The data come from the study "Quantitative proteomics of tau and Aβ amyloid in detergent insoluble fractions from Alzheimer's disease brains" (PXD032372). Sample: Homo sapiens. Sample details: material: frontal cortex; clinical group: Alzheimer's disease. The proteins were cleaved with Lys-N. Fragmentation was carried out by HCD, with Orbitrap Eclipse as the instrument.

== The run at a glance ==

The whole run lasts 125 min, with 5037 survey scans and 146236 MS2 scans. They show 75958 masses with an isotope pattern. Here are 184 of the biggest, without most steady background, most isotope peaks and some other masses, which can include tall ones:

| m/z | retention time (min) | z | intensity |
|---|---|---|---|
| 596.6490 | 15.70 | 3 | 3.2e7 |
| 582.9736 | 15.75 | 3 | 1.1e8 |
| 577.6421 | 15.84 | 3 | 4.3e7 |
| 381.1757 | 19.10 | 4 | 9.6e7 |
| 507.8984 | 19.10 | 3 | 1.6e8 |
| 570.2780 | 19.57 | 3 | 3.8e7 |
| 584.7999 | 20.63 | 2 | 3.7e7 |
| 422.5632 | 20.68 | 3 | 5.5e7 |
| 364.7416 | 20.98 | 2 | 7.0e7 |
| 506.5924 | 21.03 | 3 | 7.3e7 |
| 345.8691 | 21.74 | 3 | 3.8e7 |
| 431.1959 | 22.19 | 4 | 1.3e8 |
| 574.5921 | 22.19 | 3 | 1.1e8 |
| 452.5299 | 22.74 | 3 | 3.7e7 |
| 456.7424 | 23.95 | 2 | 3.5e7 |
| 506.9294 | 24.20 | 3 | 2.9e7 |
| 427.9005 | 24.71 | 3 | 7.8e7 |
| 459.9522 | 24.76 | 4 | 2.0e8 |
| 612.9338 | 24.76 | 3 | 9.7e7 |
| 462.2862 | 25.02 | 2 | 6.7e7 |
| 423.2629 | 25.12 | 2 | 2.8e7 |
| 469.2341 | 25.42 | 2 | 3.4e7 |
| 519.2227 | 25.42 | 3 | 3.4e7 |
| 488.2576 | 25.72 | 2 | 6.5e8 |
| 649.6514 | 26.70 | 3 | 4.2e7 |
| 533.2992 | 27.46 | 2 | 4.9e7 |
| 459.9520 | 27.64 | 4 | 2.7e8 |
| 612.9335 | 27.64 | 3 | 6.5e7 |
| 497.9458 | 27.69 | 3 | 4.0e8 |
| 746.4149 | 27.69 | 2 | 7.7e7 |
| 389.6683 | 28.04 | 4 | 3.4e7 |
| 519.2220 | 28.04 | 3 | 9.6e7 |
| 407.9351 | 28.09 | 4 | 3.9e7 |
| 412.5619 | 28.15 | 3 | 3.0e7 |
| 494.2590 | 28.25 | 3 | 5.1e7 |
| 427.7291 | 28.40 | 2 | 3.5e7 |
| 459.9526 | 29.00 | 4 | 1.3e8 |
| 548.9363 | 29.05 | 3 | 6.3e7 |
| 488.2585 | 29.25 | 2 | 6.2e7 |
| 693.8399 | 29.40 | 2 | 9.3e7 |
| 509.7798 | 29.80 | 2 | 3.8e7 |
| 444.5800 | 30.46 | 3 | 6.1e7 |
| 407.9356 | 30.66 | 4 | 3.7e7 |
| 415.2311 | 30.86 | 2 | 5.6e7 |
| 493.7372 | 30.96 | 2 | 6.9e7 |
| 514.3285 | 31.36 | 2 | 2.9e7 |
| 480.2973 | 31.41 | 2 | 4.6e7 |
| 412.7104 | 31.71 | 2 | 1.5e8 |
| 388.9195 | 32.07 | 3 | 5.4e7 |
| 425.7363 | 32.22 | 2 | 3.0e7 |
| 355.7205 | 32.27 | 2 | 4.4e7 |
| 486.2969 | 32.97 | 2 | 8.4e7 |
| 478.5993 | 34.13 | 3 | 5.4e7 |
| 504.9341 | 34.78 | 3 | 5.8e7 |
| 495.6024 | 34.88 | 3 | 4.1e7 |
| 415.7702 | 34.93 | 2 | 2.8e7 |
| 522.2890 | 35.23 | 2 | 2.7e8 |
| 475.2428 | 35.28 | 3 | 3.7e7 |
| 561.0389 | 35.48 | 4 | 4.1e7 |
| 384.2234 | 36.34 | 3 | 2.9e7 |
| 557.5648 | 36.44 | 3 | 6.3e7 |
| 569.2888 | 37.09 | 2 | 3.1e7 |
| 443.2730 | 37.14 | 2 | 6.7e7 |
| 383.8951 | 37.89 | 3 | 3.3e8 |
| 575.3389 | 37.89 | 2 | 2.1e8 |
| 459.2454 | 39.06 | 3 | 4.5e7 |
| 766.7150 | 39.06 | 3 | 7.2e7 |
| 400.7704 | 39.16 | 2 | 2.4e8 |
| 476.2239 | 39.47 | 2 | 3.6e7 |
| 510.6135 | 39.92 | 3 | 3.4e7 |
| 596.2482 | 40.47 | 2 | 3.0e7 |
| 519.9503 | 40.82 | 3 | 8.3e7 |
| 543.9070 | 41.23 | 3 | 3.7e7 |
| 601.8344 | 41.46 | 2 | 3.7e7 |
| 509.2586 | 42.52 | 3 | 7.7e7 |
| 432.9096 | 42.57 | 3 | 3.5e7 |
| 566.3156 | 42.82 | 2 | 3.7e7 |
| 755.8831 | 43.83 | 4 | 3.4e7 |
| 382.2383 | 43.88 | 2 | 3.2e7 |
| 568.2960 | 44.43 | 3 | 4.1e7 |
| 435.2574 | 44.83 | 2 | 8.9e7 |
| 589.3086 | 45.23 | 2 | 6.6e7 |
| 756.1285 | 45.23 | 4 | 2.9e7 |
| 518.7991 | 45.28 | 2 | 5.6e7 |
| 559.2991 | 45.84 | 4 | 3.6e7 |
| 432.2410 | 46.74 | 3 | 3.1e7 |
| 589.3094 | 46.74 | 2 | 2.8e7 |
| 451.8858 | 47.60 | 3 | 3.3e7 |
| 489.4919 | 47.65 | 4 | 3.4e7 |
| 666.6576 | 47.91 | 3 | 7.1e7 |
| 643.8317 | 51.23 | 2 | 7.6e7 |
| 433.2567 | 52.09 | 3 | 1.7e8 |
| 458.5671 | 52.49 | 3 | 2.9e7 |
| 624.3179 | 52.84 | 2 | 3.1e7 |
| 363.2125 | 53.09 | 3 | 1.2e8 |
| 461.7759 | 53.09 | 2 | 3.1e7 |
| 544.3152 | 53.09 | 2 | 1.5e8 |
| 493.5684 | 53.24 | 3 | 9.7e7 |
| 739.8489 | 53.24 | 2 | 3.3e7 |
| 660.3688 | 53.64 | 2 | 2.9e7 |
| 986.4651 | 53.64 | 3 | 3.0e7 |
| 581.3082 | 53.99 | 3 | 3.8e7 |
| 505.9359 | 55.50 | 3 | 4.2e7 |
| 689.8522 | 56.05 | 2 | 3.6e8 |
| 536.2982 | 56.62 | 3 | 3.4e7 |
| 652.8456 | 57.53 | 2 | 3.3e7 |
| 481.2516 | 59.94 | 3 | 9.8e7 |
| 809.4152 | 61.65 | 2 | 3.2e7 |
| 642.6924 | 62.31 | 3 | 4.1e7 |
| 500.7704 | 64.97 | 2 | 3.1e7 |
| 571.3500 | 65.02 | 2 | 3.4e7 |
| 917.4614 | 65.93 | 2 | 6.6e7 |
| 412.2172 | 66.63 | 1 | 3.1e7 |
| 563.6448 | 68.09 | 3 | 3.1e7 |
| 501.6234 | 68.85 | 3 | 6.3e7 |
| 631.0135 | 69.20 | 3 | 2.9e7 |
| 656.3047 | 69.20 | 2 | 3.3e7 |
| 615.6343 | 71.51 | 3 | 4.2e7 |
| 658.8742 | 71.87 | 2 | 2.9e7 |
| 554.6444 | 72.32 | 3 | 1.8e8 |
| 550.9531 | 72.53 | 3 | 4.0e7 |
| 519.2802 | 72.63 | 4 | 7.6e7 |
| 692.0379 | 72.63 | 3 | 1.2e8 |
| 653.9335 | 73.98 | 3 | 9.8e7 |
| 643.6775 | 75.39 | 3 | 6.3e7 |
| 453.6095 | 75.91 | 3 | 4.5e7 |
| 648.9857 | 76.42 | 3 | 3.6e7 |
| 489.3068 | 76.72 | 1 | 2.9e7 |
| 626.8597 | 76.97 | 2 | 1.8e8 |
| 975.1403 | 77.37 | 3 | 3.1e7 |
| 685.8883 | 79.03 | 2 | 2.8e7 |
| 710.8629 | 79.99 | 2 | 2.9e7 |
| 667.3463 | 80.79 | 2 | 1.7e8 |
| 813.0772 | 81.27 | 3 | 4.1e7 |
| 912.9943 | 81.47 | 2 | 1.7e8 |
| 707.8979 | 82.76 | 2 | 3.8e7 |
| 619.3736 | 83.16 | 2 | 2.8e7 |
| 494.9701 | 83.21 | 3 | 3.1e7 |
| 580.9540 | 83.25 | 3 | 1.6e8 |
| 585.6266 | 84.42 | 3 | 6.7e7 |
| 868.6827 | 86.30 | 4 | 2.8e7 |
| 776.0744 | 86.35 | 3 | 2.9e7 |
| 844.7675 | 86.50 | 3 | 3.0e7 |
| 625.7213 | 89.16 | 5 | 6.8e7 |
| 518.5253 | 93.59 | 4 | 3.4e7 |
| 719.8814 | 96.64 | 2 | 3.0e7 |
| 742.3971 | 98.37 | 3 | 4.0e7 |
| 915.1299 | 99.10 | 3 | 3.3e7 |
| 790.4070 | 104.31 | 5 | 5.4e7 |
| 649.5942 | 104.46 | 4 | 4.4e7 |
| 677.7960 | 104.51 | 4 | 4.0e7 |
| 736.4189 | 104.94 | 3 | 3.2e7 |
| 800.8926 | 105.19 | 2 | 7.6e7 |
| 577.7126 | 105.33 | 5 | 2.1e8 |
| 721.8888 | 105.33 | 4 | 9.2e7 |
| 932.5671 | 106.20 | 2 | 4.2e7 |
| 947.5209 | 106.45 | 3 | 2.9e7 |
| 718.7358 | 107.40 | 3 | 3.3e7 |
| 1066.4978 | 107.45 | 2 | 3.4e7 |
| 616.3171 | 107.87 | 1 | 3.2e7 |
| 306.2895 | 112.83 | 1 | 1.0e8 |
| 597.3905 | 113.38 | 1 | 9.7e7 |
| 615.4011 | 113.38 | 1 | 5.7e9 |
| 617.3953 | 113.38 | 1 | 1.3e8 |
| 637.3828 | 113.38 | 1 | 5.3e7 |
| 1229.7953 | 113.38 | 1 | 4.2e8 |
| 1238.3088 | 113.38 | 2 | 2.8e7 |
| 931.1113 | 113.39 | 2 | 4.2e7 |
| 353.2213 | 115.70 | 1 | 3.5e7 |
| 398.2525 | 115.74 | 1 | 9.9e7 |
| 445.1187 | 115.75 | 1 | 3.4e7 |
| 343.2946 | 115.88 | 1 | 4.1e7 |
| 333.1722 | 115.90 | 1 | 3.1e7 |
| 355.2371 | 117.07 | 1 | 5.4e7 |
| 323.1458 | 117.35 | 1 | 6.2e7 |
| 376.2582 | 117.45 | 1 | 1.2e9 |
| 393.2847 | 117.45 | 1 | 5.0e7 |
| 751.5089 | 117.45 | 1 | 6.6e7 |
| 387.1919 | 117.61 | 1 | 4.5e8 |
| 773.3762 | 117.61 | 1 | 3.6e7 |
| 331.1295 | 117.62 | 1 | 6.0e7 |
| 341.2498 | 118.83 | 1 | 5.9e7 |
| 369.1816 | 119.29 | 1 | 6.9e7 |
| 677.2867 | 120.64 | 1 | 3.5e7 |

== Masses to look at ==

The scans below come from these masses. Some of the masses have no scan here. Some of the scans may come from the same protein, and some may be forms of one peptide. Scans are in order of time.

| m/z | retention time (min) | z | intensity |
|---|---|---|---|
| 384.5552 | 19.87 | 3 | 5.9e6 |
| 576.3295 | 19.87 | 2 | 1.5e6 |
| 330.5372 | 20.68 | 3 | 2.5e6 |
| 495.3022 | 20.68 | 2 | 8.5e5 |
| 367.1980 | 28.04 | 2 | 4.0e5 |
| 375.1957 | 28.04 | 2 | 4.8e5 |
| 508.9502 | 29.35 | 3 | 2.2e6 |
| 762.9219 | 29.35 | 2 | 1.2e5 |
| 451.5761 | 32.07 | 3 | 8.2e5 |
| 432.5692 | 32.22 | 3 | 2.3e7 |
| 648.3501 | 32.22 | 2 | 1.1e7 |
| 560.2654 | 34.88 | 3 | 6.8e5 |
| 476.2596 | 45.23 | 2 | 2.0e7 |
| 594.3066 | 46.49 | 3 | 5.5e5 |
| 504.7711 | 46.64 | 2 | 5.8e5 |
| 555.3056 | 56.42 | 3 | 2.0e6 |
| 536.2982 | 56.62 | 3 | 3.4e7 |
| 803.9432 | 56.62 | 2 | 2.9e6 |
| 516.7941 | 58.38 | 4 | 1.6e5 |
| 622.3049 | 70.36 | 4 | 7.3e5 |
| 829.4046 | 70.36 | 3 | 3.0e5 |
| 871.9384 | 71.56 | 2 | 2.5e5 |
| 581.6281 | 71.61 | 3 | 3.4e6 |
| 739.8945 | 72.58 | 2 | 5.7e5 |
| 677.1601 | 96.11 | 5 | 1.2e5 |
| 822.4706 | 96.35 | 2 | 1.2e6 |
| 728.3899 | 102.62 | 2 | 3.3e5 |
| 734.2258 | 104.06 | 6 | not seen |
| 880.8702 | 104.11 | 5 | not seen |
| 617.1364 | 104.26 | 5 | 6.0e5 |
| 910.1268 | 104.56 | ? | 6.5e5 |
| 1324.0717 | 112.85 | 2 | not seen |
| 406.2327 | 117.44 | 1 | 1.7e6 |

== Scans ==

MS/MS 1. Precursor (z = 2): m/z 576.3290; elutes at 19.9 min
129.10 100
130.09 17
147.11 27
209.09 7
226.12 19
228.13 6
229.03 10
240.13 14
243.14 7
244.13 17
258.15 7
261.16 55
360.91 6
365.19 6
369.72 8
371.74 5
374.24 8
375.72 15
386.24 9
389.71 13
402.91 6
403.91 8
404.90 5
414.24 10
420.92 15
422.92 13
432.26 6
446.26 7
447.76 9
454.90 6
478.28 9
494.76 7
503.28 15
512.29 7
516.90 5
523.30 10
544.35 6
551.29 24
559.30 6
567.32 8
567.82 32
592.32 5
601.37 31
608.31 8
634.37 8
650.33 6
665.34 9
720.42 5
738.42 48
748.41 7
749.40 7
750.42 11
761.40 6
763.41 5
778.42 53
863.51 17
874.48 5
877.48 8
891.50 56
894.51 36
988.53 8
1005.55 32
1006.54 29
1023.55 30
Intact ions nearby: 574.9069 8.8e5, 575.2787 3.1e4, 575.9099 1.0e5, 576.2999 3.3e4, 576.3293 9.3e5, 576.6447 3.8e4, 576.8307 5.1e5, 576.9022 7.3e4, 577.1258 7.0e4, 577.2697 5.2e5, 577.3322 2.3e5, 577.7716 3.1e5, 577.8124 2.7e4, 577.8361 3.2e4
Peak annotations:
- 129.10: y1-H2O+
- 891.50: b9+
- 261.16: y2+
- 778.42: b8+
- 738.42: y7+
- 894.51: y9+
- 567.82: p-NH3++
- 1005.55: b10+
- 601.37: y6+
- 1023.55: y10+
- 1006.54: y10-NH3+
- 147.11: y1+
- 551.29: b5+
- 244.13: y2-NH3+
- 130.09: y1-NH3+
- 863.51: a9+
- 503.28: b10++
- 240.13: b2-H2O+
- 389.71: b8++
- 750.42: a8+
- 414.24: b4+
- 523.30: a5+
- 447.76: y9++
- 665.34: b7+
- 386.24: a4+
- 567.32: p-H2O++
- 374.24: y3+
- 369.72: y7++
- 877.48: y9-NH3+
- 608.31: b6+
- 988.53: b10-NH3+
- 258.15: b2+
- 494.76: b10-NH3++
- 446.26: b9++
- 243.14: y2-H2O+
- 512.29: y10++
- 228.13: int. IN
- 544.35: y5+
- 761.40: b8-NH3+
- 365.19: int. HGGL
- 874.48: b9-NH3+
Peptide: KEGVHGGLINK
How sure: 99%
Source protein: Profilin-1 (PFN1, P07737)

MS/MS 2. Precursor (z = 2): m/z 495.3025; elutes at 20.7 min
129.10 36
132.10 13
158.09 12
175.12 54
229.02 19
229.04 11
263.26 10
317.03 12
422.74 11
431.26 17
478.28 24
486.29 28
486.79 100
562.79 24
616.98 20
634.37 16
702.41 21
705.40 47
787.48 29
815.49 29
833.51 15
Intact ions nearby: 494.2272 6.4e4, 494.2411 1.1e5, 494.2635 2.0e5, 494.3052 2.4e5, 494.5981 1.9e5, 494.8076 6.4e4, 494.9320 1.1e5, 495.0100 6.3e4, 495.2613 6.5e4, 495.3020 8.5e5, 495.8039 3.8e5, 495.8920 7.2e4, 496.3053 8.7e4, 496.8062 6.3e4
Peak annotations:
- 486.79: p-NH3++
- 175.12: y1+
- 705.40: y6+
- 815.49: b7+
- 486.29: p-H2O++
- 702.41: b6+
- 431.26: y7++
- 634.37: y5+
- 158.09: y1-NH3+
- 422.74: y7-NH3++
Peptide: KRAAQFLR
How sure: 99%
Source protein: Cytoplasmic FMR1-interacting protein 2 (CYFIP2, Q96F07) (or a close relative)

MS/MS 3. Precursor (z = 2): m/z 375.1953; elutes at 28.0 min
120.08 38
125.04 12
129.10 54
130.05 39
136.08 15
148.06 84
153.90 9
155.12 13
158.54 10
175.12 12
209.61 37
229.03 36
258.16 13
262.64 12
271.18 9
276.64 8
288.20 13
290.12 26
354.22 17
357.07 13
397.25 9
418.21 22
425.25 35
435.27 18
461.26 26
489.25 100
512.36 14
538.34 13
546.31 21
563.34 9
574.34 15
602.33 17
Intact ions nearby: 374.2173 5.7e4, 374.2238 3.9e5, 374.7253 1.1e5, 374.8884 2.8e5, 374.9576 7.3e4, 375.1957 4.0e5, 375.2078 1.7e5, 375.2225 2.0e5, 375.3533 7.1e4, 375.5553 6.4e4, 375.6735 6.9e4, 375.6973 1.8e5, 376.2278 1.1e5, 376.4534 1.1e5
Peak annotations:
- 489.25: b5+
- 148.06: y1+
- 130.05: y1-H2O+
- 209.61: b4++
- 425.25: b5-CH4SO+
- 461.26: a5+
- 290.12: int. AAM[+15.9949]
- 418.21: b4+
- 354.22: b4-CH4SO+
- 602.33: b6+
- 574.34: a6+
- 538.34: b6-CH4SO+
- 271.18: b3+
Peptide: KAAM[+15.9949]ALE
How sure: 95%
Source protein: Ferritin light chain (FTL, P02792)

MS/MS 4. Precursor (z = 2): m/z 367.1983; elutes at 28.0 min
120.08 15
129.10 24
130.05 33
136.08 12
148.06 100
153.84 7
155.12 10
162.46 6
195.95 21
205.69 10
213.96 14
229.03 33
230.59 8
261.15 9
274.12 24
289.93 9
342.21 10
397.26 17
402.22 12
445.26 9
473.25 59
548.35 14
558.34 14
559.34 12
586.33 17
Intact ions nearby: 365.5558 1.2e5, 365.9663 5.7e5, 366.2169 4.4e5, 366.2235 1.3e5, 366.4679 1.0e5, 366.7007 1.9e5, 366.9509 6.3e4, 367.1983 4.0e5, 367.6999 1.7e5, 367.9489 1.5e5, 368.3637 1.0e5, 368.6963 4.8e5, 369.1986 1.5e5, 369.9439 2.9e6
Relative to scan 3, this peptide measures about 15.99 Da lighter. The peaks in common include that scan's y1+. Shifted by that mass: scan 3's b4+ to 402.22, b5+ to 473.25, b6+ to 586.33.
Peak annotations:
- 148.06: y1+
- 473.25: b5+
- 130.05: y1-H2O+
- 274.12: int. AAM
- 586.33: b6+
- 558.34: a6+
- 402.22: b4+
- 261.15: y2+
Peptide: KAAMALE
How sure: 90%
Source protein: Ferritin light chain (FTL, P02792)

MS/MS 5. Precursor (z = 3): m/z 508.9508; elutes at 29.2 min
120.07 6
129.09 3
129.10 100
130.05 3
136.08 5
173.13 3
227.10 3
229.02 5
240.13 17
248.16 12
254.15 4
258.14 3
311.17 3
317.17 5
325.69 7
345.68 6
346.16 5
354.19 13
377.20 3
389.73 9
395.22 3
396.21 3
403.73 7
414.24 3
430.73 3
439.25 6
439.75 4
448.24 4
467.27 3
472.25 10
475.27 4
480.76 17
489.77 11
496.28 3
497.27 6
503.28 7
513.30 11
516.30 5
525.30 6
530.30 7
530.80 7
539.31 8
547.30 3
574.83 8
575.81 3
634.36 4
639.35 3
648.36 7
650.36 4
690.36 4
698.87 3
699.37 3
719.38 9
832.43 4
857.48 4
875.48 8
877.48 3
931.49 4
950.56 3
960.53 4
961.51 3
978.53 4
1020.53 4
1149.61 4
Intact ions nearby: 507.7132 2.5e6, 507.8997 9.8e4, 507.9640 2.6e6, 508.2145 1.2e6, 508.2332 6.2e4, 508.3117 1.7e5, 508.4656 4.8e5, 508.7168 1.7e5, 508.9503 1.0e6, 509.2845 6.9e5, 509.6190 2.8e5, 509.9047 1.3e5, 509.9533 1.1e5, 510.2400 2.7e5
Peak annotations:
- 240.13: b2-H2O+
- 480.76: b10-H2O++
- 354.19: b7++
- 248.16: y2+
- 489.77: b10++
- 513.30: b5+
- 719.38: y7+
- 574.83: b12++
- 875.48: y9+
- 539.31: b11++
- 530.80: b11-NH3++
- 403.73: b8++
- 503.28: p-NH3+++
- 530.30: b11-H2O++
- 648.36: y6+
- 325.69: b6++
- 345.68: b7-NH3++
- 439.25: b9++
- 120.07: y1+
- 317.17: b6-NH3++
- 857.48: y9-H2O+
- 978.53: b10+
- 448.24: y4+
- 690.36: b7-NH3+
- 650.36: b6+
- 634.36: y13++
- 960.53: b10-H2O+
- 377.20: y3+
- 961.51: b10-NH3+
- 699.37: y14++ isotope
- 639.35: b13++
- 547.30: y5+
- 698.87: y14++
- 430.73: b9-NH3++
- 258.14: b2+
- 877.48: b9+
- 496.28: b5-NH3+
- 414.24: b4+
- 395.22: b8-NH3++
Peptide: KEGVVHGVATVAEKT
How sure: 99%
Source protein: Alpha-synuclein (SNCA, P37840)

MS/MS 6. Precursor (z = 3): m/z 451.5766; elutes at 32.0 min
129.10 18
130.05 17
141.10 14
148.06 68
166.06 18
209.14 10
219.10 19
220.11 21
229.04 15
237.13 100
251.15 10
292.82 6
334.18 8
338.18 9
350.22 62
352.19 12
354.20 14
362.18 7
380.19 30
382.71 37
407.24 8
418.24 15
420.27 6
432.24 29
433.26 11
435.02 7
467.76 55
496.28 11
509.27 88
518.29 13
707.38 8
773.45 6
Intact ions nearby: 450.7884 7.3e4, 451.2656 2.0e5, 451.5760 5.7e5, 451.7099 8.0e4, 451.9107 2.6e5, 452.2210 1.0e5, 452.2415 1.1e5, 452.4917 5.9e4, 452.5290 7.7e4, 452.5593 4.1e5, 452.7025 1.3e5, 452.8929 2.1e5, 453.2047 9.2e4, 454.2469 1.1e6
Peak annotations:
- 509.27: b10-H2O++
- 148.06: y1+
- 467.76: b9++
- 382.71: b7++
- 432.24: b8++
- 219.10: y2+
- 130.05: y1-H2O+
- 354.20: b6++
- 496.28: b5-NH3+
- 707.38: b6+
Peptide: KEGVVH[+57.0215]GVATVAE
How sure: 55%
Also possible: KE[+57.0215]GVVHGVATVAE (10%)
Source protein: Alpha-synuclein (SNCA, P37840), if the peptide is right

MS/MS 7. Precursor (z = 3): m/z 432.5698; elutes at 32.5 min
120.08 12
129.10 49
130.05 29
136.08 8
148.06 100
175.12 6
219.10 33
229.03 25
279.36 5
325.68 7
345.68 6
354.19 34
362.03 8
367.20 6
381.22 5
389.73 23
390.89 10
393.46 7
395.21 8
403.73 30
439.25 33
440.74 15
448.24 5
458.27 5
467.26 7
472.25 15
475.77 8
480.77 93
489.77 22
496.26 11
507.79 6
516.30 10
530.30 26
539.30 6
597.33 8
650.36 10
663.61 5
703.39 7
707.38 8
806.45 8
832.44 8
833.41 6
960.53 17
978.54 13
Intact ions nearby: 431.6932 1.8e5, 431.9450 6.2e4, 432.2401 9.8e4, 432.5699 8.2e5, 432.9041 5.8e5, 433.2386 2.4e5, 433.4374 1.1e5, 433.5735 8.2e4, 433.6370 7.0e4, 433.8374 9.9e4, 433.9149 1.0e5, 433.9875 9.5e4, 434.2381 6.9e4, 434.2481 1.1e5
Relative to scan 5, this peptide measures about 229.14 Da lighter. The peaks in common include that scan's b6+, b6++, b7++, b8++, b9++, b10+, b10++ and b11++. Moved by the same mass: scan 5's y3+ to 148.06 (y1+ here), y4+ to 219.10 (y2+ here).
Peak annotations:
- 148.06: y1+
- 480.77: b10-H2O++
- 354.19: b7++
- 219.10: y2+
- 439.25: b9++
- 403.73: b8++
- 130.05: y1-H2O+
- 530.30: b11-H2O++
- 489.77: b10++
- 960.53: b10-H2O+
- 978.54: b10+
- 650.36: b6+
- 707.38: b7+
- 806.45: b8+
- 395.21: b8-NH3++
- 325.68: b6++
- 345.68: b7-NH3++
- 539.30: b11++
Peptide: KEGVVHGVATVAE
How sure: 99%
Source protein: Alpha-synuclein (SNCA, P37840)

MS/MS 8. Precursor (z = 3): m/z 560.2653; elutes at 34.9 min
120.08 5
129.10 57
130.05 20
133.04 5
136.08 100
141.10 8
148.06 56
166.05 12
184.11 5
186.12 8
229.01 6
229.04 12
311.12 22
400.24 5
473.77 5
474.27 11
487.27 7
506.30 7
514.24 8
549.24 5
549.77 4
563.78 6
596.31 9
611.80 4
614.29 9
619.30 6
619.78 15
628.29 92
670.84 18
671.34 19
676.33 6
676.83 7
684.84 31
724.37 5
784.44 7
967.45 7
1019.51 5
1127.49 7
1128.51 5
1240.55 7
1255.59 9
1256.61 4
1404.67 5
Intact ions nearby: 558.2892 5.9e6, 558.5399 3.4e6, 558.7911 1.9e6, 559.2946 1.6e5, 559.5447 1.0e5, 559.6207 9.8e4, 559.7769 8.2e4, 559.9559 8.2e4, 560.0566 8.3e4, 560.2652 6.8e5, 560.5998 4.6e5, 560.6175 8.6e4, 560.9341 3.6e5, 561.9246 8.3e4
Peak annotations:
- 136.08: imm Y
- 628.29: b10++
- 148.06: y1+
- 684.84: b11++
- 311.12: y2+
- 130.05: y1-H2O+
- 619.78: b10-NH3++
- 596.31: int. PNRVE
- 1255.59: b10+
- 514.24: b8++
- 676.83: b11-NH3++ isotope
- 563.78: b9++
- 619.30: b10-H2O++
- 676.33: b11-NH3++
- 1019.51: y8+
- 133.04: imm C(cam)
Peptide: KC[+57.0215]NEQPNRVEIYE
How sure: 99%
Source protein: Cytoplasmic FMR1-interacting protein 2 (CYFIP2, Q96F07) (or a close relative)

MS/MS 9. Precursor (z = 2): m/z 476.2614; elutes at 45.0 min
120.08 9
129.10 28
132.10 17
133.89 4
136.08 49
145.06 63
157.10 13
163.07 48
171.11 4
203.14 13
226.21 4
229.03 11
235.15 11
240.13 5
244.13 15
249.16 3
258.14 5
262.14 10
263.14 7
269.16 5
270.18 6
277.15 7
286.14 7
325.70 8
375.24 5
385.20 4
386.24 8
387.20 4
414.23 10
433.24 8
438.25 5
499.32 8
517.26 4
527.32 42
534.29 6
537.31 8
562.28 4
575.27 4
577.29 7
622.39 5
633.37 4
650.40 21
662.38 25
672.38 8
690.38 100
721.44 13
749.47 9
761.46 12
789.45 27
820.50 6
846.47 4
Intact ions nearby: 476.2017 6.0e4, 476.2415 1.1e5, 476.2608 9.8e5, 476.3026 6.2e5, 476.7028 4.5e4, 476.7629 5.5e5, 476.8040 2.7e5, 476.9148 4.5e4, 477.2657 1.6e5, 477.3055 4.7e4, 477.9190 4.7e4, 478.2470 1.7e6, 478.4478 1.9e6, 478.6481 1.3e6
Peak annotations:
- 690.38: b6+
- 145.06: y2-H2O+
- 136.08: imm Y
- 163.07: y2+
- 527.32: b5+
- 129.10: int. GV-CO
- 789.45: b7+
- 662.38: a6+
- 244.13: y3-H2O+
- 157.10: int. GV
- 761.46: a7+
- 235.15: int. YV-CO
- 414.23: b4+
- 262.14: y3+
- 672.38: b6-H2O+
- 433.24: int. GVLY
- 386.24: a4+
- 499.32: a5+
- 286.14: int. EGV
- 263.14: int. YV
- 277.15: int. LY
- 270.18: int. GVL
- 240.13: b2-H2O+
- 258.14: b2+
- 846.47: b8+
- 249.16: int. LY-CO
Peptide: KEGVLYVGS
How sure: 99%
Source protein: Alpha-synuclein (SNCA, P37840) (or a close relative)

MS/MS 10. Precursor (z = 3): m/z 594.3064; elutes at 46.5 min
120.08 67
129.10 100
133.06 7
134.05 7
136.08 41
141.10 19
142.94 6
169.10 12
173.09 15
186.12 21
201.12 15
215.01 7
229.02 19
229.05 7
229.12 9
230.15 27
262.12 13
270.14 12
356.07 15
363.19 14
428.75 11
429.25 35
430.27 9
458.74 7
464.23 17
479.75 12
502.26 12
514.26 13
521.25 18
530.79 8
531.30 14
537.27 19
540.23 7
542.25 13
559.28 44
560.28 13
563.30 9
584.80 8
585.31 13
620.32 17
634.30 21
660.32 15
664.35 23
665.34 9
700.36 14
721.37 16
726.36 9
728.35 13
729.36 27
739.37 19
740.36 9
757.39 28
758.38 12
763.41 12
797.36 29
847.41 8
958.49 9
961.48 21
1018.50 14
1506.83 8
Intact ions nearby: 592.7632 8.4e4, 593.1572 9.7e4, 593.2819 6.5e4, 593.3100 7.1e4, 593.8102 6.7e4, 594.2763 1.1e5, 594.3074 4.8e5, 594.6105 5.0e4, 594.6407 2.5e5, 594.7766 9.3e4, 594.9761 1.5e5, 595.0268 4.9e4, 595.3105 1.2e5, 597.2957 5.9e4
Peak annotations:
- 120.08: imm F
- 559.28: b6+
- 757.39: b8+
- 664.35: y6+
- 186.12: b1+
- 739.37: b8-H2O+
- 464.23: y4+
- 173.09: y3-H2O++
- 1018.50: b10+
- 363.19: y3+
- 542.25: b6-NH3+
- 270.14: int. APT
- 763.41: y7+
- 740.36: b8-NH3+
- 430.27: int. TVTK
- 563.30: y5+
- 134.05: y1+
Peptide: [+57.0215]-KSTGGAPTFNVTVTKTD
How sure: 55%
Also possible: K[+57.0215]STGGAPTFNVTVTKTD (15%)
Source protein: Profilin-1 (PFN1, P07737), if the peptide is right

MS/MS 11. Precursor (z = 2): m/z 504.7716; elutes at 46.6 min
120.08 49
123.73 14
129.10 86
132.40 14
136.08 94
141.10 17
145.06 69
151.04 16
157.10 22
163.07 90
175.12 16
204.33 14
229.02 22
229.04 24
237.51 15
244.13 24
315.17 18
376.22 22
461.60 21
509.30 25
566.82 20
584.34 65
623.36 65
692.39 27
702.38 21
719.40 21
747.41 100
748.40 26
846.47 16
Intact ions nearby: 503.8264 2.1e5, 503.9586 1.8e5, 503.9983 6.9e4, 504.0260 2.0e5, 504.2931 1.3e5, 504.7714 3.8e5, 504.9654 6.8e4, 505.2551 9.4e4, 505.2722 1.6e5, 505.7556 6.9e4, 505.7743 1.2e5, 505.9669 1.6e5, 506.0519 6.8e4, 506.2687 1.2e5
Compared with scan 9, the neutral mass is about 57.02 Da heavier. Recurring here: that scan's y2+. Moved by the same mass: scan 9's b2+ to 315.17, b5+ to 584.34, b6+ to 747.41, b7+ to 846.47.
Peak annotations:
- 747.41: b6+
- 136.08: imm Y
- 163.07: y2+
- 129.10: int. GV-CO
- 145.06: y2-H2O+
- 584.34: b5+
- 244.13: y3-H2O+
- 157.10: int. GV
- 315.17: b2+
- 846.47: b7+
Peptide: KE[+57.0215]GVLYVGS
How sure: 65%
Also possible: [+57.0215]-KEGVLYVGS (5%)
Source protein: Alpha-synuclein (SNCA, P37840) (or a close relative), if the peptide is right

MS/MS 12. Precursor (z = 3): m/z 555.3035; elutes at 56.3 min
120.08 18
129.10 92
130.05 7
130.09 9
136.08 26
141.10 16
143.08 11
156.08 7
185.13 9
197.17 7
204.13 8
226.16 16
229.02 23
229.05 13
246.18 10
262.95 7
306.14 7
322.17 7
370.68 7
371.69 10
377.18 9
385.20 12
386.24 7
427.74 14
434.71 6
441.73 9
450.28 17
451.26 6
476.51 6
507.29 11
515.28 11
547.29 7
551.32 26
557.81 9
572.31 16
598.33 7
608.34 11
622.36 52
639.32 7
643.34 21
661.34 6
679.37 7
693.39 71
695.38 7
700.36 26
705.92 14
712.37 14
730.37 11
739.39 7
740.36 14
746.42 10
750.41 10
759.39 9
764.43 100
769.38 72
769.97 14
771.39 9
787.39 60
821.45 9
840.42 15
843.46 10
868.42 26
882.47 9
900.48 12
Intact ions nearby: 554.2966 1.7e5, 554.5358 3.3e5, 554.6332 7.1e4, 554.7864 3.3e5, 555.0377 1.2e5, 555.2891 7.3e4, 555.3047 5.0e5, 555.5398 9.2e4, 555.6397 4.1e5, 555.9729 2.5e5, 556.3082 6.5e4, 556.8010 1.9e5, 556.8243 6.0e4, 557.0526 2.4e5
Peak annotations:
- 764.43: y8+
- 129.10: y1-H2O+
- 769.38: b8-H2O+
- 693.39: y7+
- 787.39: b8+
- 622.36: y6+
- 700.36: b7+
- 551.32: y5+
- 643.34: b6+
- 120.08: imm F
- 450.28: y4+
- 572.31: b5+
- 900.48: b9+
- 385.20: b8-H2O++
- 143.08: int. AA
- 515.28: b4+
- 246.18: y2+
- 746.42: y8-H2O+
- 759.39: b16++
- 130.09: y1-NH3+
- 882.47: b9-H2O+
- 441.73: b9-H2O++
- 185.13: int. IA
- 377.18: int. ATGF
- 306.14: int. TGF
- 386.24: b3+
- 322.17: b6++
Peptide: [+57.0215]-KTVEGAGSIAAATGFVK
How sure: 20%
Also possible: K[+57.0215]TVEGAGSIAAATGFVK (20%); KTVE[+57.0215]GAGSIAAATGFVK (15%)
Source protein: Alpha-synuclein (SNCA, P37840), if the peptide is right

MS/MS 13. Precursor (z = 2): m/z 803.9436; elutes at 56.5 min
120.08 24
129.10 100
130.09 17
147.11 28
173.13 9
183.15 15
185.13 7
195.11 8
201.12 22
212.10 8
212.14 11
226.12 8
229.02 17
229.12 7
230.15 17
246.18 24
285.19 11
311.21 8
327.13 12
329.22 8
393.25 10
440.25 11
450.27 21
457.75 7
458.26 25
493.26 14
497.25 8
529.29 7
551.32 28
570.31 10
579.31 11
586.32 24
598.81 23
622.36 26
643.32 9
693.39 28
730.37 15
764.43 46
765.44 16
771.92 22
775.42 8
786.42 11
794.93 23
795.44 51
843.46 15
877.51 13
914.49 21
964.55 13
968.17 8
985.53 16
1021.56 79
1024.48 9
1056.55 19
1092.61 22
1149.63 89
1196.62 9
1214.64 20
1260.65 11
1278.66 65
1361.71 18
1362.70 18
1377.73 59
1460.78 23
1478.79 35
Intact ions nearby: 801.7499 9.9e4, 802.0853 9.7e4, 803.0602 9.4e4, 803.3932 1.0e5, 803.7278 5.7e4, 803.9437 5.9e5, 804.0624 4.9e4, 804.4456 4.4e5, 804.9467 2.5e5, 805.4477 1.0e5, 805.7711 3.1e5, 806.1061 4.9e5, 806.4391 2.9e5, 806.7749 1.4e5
Peak annotations:
- 129.10: y1-H2O+
- 1149.63: y13+
- 1021.56: y11+
- 1278.66: y14+
- 1377.73: y15+
- 795.44: p-NH3++
- 764.43: y8+
- 1478.79: y16+
- 147.11: y1+
- 551.32: y5+
- 693.39: y7+
- 622.36: y6+
- 458.26: b4+
- 120.08: imm F
- 586.32: b6+
- 246.18: y2+
- 598.81: b14-H2O++
- 794.93: p-H2O++
- 1460.78: b16+
- 201.12: int. TV
- 1092.61: y12+
- 914.49: b10+
- 450.27: y4+
- 1214.64: b14+
- 1056.55: b12+
- 1362.70: b15+ isotope
- 1361.71: b15+
- 230.15: b2+
- 130.09: y1-NH3+
- 985.53: b11+
- 843.46: b9+
- 730.37: b8+
- 493.26: b11++
- 964.55: y10+
- 877.51: y9+
- 440.25: b4-H2O+
- 579.31: b13++
- 212.14: b2-H2O+
- 1260.65: y14-H2O+
- 570.31: b13-H2O++
- 393.25: y3+
- 1196.62: b14-H2O+
- 173.13: int. TV-CO
- 329.22: b3+
- 311.21: b3-H2O+
- 457.75: b10++
- 185.13: int. IA
- 229.12: int. VE
Peptide: KTVEGAGSIAAATGFVK
How sure: 99%
Source protein: Alpha-synuclein (SNCA, P37840)

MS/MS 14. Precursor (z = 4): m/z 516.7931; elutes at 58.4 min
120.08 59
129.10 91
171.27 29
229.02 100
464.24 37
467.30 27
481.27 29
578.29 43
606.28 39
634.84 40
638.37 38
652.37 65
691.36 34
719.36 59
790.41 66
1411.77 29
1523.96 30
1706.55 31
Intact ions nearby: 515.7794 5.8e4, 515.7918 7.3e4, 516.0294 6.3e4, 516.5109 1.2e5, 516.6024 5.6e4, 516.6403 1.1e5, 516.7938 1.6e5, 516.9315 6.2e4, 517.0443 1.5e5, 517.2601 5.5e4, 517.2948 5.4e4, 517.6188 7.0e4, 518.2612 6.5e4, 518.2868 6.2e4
Peak annotations:
- 129.10: b2++
- 790.41: y8+
- 719.36: y7+
- 578.29: y11++
- 634.84: y12++
- 606.28: y6+
- 464.24: y9++
- 691.36: y13++
- 467.30: b4-NH3+
Peptide: KKLNQALLDLHALGSARTD
How sure: 90%
Source protein: Ferritin light chain (FTL, P02792)

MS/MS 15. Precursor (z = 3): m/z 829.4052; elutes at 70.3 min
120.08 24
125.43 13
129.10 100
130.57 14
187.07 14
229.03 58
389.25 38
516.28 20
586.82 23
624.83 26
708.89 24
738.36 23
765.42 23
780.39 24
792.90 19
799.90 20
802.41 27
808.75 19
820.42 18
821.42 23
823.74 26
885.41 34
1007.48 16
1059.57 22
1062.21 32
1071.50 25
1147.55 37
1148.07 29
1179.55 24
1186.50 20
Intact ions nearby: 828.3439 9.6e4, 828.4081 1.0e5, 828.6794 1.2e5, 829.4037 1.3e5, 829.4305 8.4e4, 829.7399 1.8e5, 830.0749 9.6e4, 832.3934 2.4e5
Peak annotations:
- 389.25: y3+
- 885.41: y7+
- 823.74: p-NH3+++
- 1179.55: y20++
- 120.08: imm F
- 586.82: b10++
- 738.36: y6+
- 1059.57: b9+
- 1186.50: y10+
- 792.90: b14-NH3++
- 1007.48: y9-CH4SO+
Peptide: KC[+57.0215]SVIRDSLLQDGEFSM[+15.9949]DLRT
How sure: 90%
Source protein: Profilin-1 (PFN1, P07737)

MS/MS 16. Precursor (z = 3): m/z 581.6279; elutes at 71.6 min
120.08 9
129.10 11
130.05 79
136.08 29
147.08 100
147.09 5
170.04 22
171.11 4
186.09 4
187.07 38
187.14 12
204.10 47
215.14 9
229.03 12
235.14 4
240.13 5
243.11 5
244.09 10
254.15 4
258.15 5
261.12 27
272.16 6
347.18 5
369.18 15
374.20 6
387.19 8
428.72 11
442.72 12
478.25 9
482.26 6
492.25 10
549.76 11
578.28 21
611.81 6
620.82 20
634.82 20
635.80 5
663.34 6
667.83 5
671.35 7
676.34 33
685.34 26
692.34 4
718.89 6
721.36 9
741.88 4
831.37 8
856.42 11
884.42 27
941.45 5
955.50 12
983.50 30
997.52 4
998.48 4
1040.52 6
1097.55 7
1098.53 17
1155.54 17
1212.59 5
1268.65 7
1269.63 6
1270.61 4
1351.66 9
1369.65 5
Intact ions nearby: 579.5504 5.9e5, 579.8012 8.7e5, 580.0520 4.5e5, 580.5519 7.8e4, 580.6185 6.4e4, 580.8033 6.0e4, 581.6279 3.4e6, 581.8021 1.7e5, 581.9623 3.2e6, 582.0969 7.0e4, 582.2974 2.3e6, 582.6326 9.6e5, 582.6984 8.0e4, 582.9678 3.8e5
Peak annotations:
- 147.08: y1+
- 130.05: y1-NH3+
- 204.10: y2+
- 187.07: y2-NH3+
- 676.34: b12-H2O++
- 983.50: b8+
- 136.08: imm Y
- 261.12: y3+
- 884.42: b7+
- 685.34: b12++
- 578.28: b10++
- 634.82: b11++
- 1098.53: b9+
- 1155.54: b10+
- 187.14: int. LT-CO
- 442.72: b7++
- 955.50: a8+
- 549.76: b9++
- 492.25: b8++
- 244.09: y3-NH3+
- 721.36: b6+
- 1351.66: b12-H2O+
- 215.14: int. LT
- 120.08: imm F
- 387.19: int. N[+0.9840]GLT
- 272.16: int. GLT
- 374.20: y4+
- 243.11: y3-H2O+
- 186.09: y2-H2O+
- 171.11: int. GL
- 254.15: int. GLT-H2O
- 741.88: b13++
Peptide: KDRSSFYVN[+0.9840]GLTLGGQ
How sure: 99%
Source protein: Profilin-1 (PFN1, P07737)

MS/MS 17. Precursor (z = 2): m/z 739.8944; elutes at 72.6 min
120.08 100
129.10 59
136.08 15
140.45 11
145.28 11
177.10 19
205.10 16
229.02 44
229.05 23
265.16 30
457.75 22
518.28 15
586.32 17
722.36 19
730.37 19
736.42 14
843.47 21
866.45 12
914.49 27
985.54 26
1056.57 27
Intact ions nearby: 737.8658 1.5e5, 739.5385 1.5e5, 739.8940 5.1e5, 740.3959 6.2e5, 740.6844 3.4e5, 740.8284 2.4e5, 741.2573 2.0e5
Relative to scan 13, this peptide measures about 128.10 Da lighter. Recurring here: that scan's b6+, b8+, b9+, b10+, b10++, b11+ and b12+. Shifted by that mass: that scan's y3+ to 265.16 (y2+ here).
Peak annotations:
- 120.08: imm F
- 265.16: y2+
- 914.49: b10+
- 1056.57: b12+
- 985.54: b11+
- 457.75: b10++
- 843.47: b9+
- 730.37: b8+
- 177.10: int. GF-CO
- 586.32: b6+
- 205.10: int. GF
Peptide: KTVEGAGSIAAATGFV
How sure: 90%
Source protein: Alpha-synuclein (SNCA, P37840)

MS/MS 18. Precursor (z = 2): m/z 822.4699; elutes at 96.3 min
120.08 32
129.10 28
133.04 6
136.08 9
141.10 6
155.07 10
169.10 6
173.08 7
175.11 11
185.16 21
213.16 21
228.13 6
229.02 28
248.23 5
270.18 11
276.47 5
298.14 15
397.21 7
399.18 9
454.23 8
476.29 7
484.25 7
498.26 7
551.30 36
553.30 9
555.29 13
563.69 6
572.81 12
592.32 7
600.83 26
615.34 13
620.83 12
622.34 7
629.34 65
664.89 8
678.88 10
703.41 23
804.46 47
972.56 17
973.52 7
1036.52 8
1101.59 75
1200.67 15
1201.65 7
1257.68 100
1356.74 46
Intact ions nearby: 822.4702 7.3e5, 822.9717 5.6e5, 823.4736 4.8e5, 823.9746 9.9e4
Peak annotations:
- 1257.68: b12+
- 1101.59: b10+
- 629.34: b12++
- 804.46: b7+
- 1356.74: b13+
- 551.30: b10++
- 120.08: imm F
- 600.83: b11++
- 703.41: b6+
- 213.16: int. VL
- 185.16: int. VL-CO
- 972.56: b9+
- 1200.67: b11+
- 298.14: int. PAE
- 620.83: b12-NH3++
- 270.18: y3-H2O+
- 175.11: y2+
- 678.88: b13++
- 399.18: int. TPAE
- 553.30: int. PAEVGV
- 454.23: int. PAEVG
- 397.21: int. PAEV
- 476.29: b4+
- 592.32: b11-NH3++
- 169.10: int. PA
- 228.13: int. NI
- 141.10: int. PA-CO
Peptide: KTFVNITPAEVGVLVG
How sure: 99%
Source protein: Profilin-1 (PFN1, P07737)

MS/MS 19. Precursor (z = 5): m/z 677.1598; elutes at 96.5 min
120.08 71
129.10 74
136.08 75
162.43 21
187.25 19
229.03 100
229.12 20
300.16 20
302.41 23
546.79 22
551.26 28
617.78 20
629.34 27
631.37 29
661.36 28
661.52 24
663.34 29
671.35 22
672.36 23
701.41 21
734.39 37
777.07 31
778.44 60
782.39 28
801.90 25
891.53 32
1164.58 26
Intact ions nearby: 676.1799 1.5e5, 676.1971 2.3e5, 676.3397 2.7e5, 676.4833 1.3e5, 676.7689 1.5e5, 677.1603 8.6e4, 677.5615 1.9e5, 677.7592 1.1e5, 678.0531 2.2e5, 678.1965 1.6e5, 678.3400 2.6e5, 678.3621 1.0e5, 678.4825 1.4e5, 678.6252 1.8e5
Peak annotations:
- 136.08: imm Y
- 129.10: b2++
- 120.08: imm F
- 778.44: y6+
- 891.53: y7+
- 631.37: y5+
- 1164.58: b22++
- 300.16: int. LGE
Peptide: KKM[+15.9949]GDHLTNLHRLGGPEAGLGEYLFERLTL
How sure: 60%
Source protein: Ferritin light chain (FTL, P02792), if the peptide is right

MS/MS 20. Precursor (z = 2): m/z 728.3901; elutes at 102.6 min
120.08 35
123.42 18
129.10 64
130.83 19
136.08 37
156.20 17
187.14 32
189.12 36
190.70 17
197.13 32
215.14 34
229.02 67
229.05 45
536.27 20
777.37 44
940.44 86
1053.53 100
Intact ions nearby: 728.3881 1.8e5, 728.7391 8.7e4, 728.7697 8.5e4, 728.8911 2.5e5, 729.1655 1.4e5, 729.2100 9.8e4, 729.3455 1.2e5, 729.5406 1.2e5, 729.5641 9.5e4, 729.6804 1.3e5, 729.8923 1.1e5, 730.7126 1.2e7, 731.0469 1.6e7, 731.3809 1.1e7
Peak annotations:
- 1053.53: b9+
- 940.44: b8+
- 777.37: b7+
- 136.08: imm Y
- 189.12: y2+
- 120.08: imm F
- 215.14: int. LT
- 197.13: int. LT-H2O
- 187.14: int. LT-CO
Peptide: KDFVSEAYLLTLG
How sure: 65%
Also possible: KDFVSEAYLITLG (25%)
Source protein: Cytoplasmic FMR1-interacting protein 2 (CYFIP2, Q96F07) (or a close relative)

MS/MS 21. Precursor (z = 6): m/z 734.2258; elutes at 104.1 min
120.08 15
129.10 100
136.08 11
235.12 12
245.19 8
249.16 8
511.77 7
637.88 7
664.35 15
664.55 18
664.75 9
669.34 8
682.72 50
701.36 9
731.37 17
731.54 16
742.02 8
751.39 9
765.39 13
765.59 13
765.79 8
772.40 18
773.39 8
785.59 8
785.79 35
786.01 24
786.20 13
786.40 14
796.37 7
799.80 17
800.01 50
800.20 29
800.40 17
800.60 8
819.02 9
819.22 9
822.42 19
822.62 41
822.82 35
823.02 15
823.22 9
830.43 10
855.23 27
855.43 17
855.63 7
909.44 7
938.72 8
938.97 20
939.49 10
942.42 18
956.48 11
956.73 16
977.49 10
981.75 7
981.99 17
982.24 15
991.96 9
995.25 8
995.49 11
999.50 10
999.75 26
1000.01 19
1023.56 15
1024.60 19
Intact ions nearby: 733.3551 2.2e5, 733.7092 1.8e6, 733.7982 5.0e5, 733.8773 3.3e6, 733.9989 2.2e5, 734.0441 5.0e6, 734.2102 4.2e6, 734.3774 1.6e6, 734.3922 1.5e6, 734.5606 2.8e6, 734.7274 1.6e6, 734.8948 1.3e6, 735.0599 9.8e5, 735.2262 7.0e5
Peak annotations:
- 129.10: b2++
- 682.72: b19+++
- 1023.56: b19++
- 120.08: imm F
- 995.49: y16-H2O++
- 245.19: y2+
- 637.88: b11++
Peptide: KKLNQALLDLHALGSARTDPHLC[+57.0215]DFLETHFLDEEVKLI
How sure: 60%
Source protein: Ferritin light chain (FTL, P02792), if the peptide is right

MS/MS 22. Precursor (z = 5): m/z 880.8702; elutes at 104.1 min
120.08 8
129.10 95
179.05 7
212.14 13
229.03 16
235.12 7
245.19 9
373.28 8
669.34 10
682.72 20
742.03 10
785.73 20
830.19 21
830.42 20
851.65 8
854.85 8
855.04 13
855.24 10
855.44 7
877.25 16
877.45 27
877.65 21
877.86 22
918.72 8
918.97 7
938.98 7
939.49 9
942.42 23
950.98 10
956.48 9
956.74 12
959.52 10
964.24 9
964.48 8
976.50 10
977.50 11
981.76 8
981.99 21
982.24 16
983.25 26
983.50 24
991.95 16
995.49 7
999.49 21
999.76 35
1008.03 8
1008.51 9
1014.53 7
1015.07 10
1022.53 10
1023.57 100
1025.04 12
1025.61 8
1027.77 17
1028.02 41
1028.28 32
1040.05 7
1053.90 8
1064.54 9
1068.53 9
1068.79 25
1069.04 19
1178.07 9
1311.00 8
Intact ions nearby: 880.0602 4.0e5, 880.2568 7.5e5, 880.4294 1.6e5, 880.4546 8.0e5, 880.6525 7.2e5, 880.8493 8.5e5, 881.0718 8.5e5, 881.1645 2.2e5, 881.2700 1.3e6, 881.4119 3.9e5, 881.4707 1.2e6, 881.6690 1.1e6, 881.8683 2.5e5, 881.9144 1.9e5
Peak annotations:
- 1023.57: b19++
- 129.10: b2++
- 877.45: p-NH3^5
- 877.65: p-NH3^5 isotope
- 682.72: b19+++
- 785.73: y19+++
- 877.25: p-H2O^5
- 1015.07: b19-NH3++
- 245.19: y2+
- 1178.07: y19++
- 373.28: y3+
- 120.08: imm F
- 995.49: y16-H2O++
Peptide: KKLNQALLDLHALGSARTDPHLC[+57.0215]DFLETHFLDEEVKLI
How sure: 60%
Source protein: Ferritin light chain (FTL, P02792), if the peptide is right

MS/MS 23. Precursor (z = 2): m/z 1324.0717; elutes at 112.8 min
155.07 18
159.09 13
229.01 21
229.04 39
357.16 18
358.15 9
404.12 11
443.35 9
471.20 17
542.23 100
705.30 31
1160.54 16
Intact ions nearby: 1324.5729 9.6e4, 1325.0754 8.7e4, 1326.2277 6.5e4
Peak annotations:
- 542.23: b5+
- 705.30: b6+
- 357.16: b3+
- 471.20: b4+
- 1160.54: b10+
- 159.09: imm W
- 404.12: int. C[+57.0215]QD
- 358.15: int. GWN
Peptide: [+42.0106]-AGWNAYIDNLM[+15.9949]ADGTC[+57.0215]QDAAIVGY
How sure: 60%
Source protein: Profilin-1 (PFN1, P07737), if the peptide is right

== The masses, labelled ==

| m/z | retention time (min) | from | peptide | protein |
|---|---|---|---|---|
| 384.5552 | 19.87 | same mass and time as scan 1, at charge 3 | KEGVHGGLINK | PFN1 |
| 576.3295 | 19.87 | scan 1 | KEGVHGGLINK | PFN1 |
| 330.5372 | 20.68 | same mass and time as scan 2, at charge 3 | KRAAQFLR | CYFIP2 (or a close relative) |
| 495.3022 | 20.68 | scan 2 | KRAAQFLR | CYFIP2 (or a close relative) |
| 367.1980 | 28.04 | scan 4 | KAAMALE | FTL |
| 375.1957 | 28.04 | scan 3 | KAAM[+15.9949]ALE | FTL |
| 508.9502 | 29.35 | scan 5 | KEGVVHGVATVAEKT | SNCA |
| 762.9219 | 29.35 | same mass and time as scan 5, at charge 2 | KEGVVHGVATVAEKT | SNCA |
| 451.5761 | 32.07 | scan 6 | KEGVVH[+57.0215]GVATVAE (uncertain) | SNCA, if the peptide is right |
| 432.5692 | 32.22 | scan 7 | KEGVVHGVATVAE | SNCA |
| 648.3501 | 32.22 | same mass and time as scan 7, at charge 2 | KEGVVHGVATVAE | SNCA |
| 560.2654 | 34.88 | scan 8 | KC[+57.0215]NEQPNRVEIYE | CYFIP2 (or a close relative) |
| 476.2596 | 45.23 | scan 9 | KEGVLYVGS | SNCA (or a close relative) |
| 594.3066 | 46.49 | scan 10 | [+57.0215]-KSTGGAPTFNVTVTKTD (uncertain) | PFN1, if the peptide is right |
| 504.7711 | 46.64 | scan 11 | KE[+57.0215]GVLYVGS (uncertain) | SNCA (or a close relative), if the peptide is right |
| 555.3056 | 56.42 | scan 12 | [+57.0215]-KTVEGAGSIAAATGFVK (only a guess) | SNCA, if the peptide is right |
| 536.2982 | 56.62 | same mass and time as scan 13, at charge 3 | KTVEGAGSIAAATGFVK | SNCA |
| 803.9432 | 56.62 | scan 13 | KTVEGAGSIAAATGFVK | SNCA |
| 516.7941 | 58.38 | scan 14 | KKLNQALLDLHALGSARTD | FTL |
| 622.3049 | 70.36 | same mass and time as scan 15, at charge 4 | KC[+57.0215]SVIRDSLLQDGEFSM[+15.9949]DLRT | PFN1 |
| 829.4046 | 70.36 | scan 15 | KC[+57.0215]SVIRDSLLQDGEFSM[+15.9949]DLRT | PFN1 |
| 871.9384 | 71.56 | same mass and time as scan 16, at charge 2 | KDRSSFYVN[+0.9840]GLTLGGQ | PFN1 |
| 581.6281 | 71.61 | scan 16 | KDRSSFYVN[+0.9840]GLTLGGQ | PFN1 |
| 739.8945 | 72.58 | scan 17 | KTVEGAGSIAAATGFV | SNCA |
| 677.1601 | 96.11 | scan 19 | KKM[+15.9949]GDHLTNLHRLGGPEAGLGEYLFERLTL (uncertain) | FTL, if the peptide is right |
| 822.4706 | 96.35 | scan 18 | KTFVNITPAEVGVLVG | PFN1 |
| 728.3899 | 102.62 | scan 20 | KDFVSEAYLLTLG (I or L uncertain) | CYFIP2 (or a close relative) |
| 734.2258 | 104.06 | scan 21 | KKLNQALLDLHALGSARTDPHLC[+57.0215]DFLETHFLDEEVKLI (uncertain) | FTL, if the peptide is right |
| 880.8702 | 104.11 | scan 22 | KKLNQALLDLHALGSARTDPHLC[+57.0215]DFLETHFLDEEVKLI (uncertain) | FTL, if the peptide is right |
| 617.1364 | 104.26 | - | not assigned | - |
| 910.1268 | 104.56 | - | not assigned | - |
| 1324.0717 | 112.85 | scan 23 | [+42.0106]-AGWNAYIDNLM[+15.9949]ADGTC[+57.0215]QDAAIVGY (uncertain) | PFN1, if the peptide is right |
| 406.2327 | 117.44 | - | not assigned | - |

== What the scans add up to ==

- Scans 1, 15, 16 and 18: 4 peptides of Profilin-1 (PFN1, P07737). These scans cover residues 38-90 and 116-126 of its 140 residues. Scans 10 and 23 may belong here too.
- Scans 2, 8 and 20: 3 peptides of Cytoplasmic FMR1-interacting protein 2 (CYFIP2, Q96F07). These scans cover residues 97-109, 150-162 and 189-196 of its 1278 residues. Each could also come from a close relative.
- Scans 3, 4 and 14: 2 peptides of Ferritin light chain (FTL, P02792). These scans cover residues 98-123 of its 175 residues. Scans 19, 21 and 22 may belong here too.
- Scans 5, 7, 9, 13 and 17: 5 peptides of Alpha-synuclein (SNCA, P37840). These scans cover residues 34-42, 45-59 and 80-96 of its 140 residues. 1 of the peptides could also come from a close relative. Scans 6, 11 and 12 may belong here too.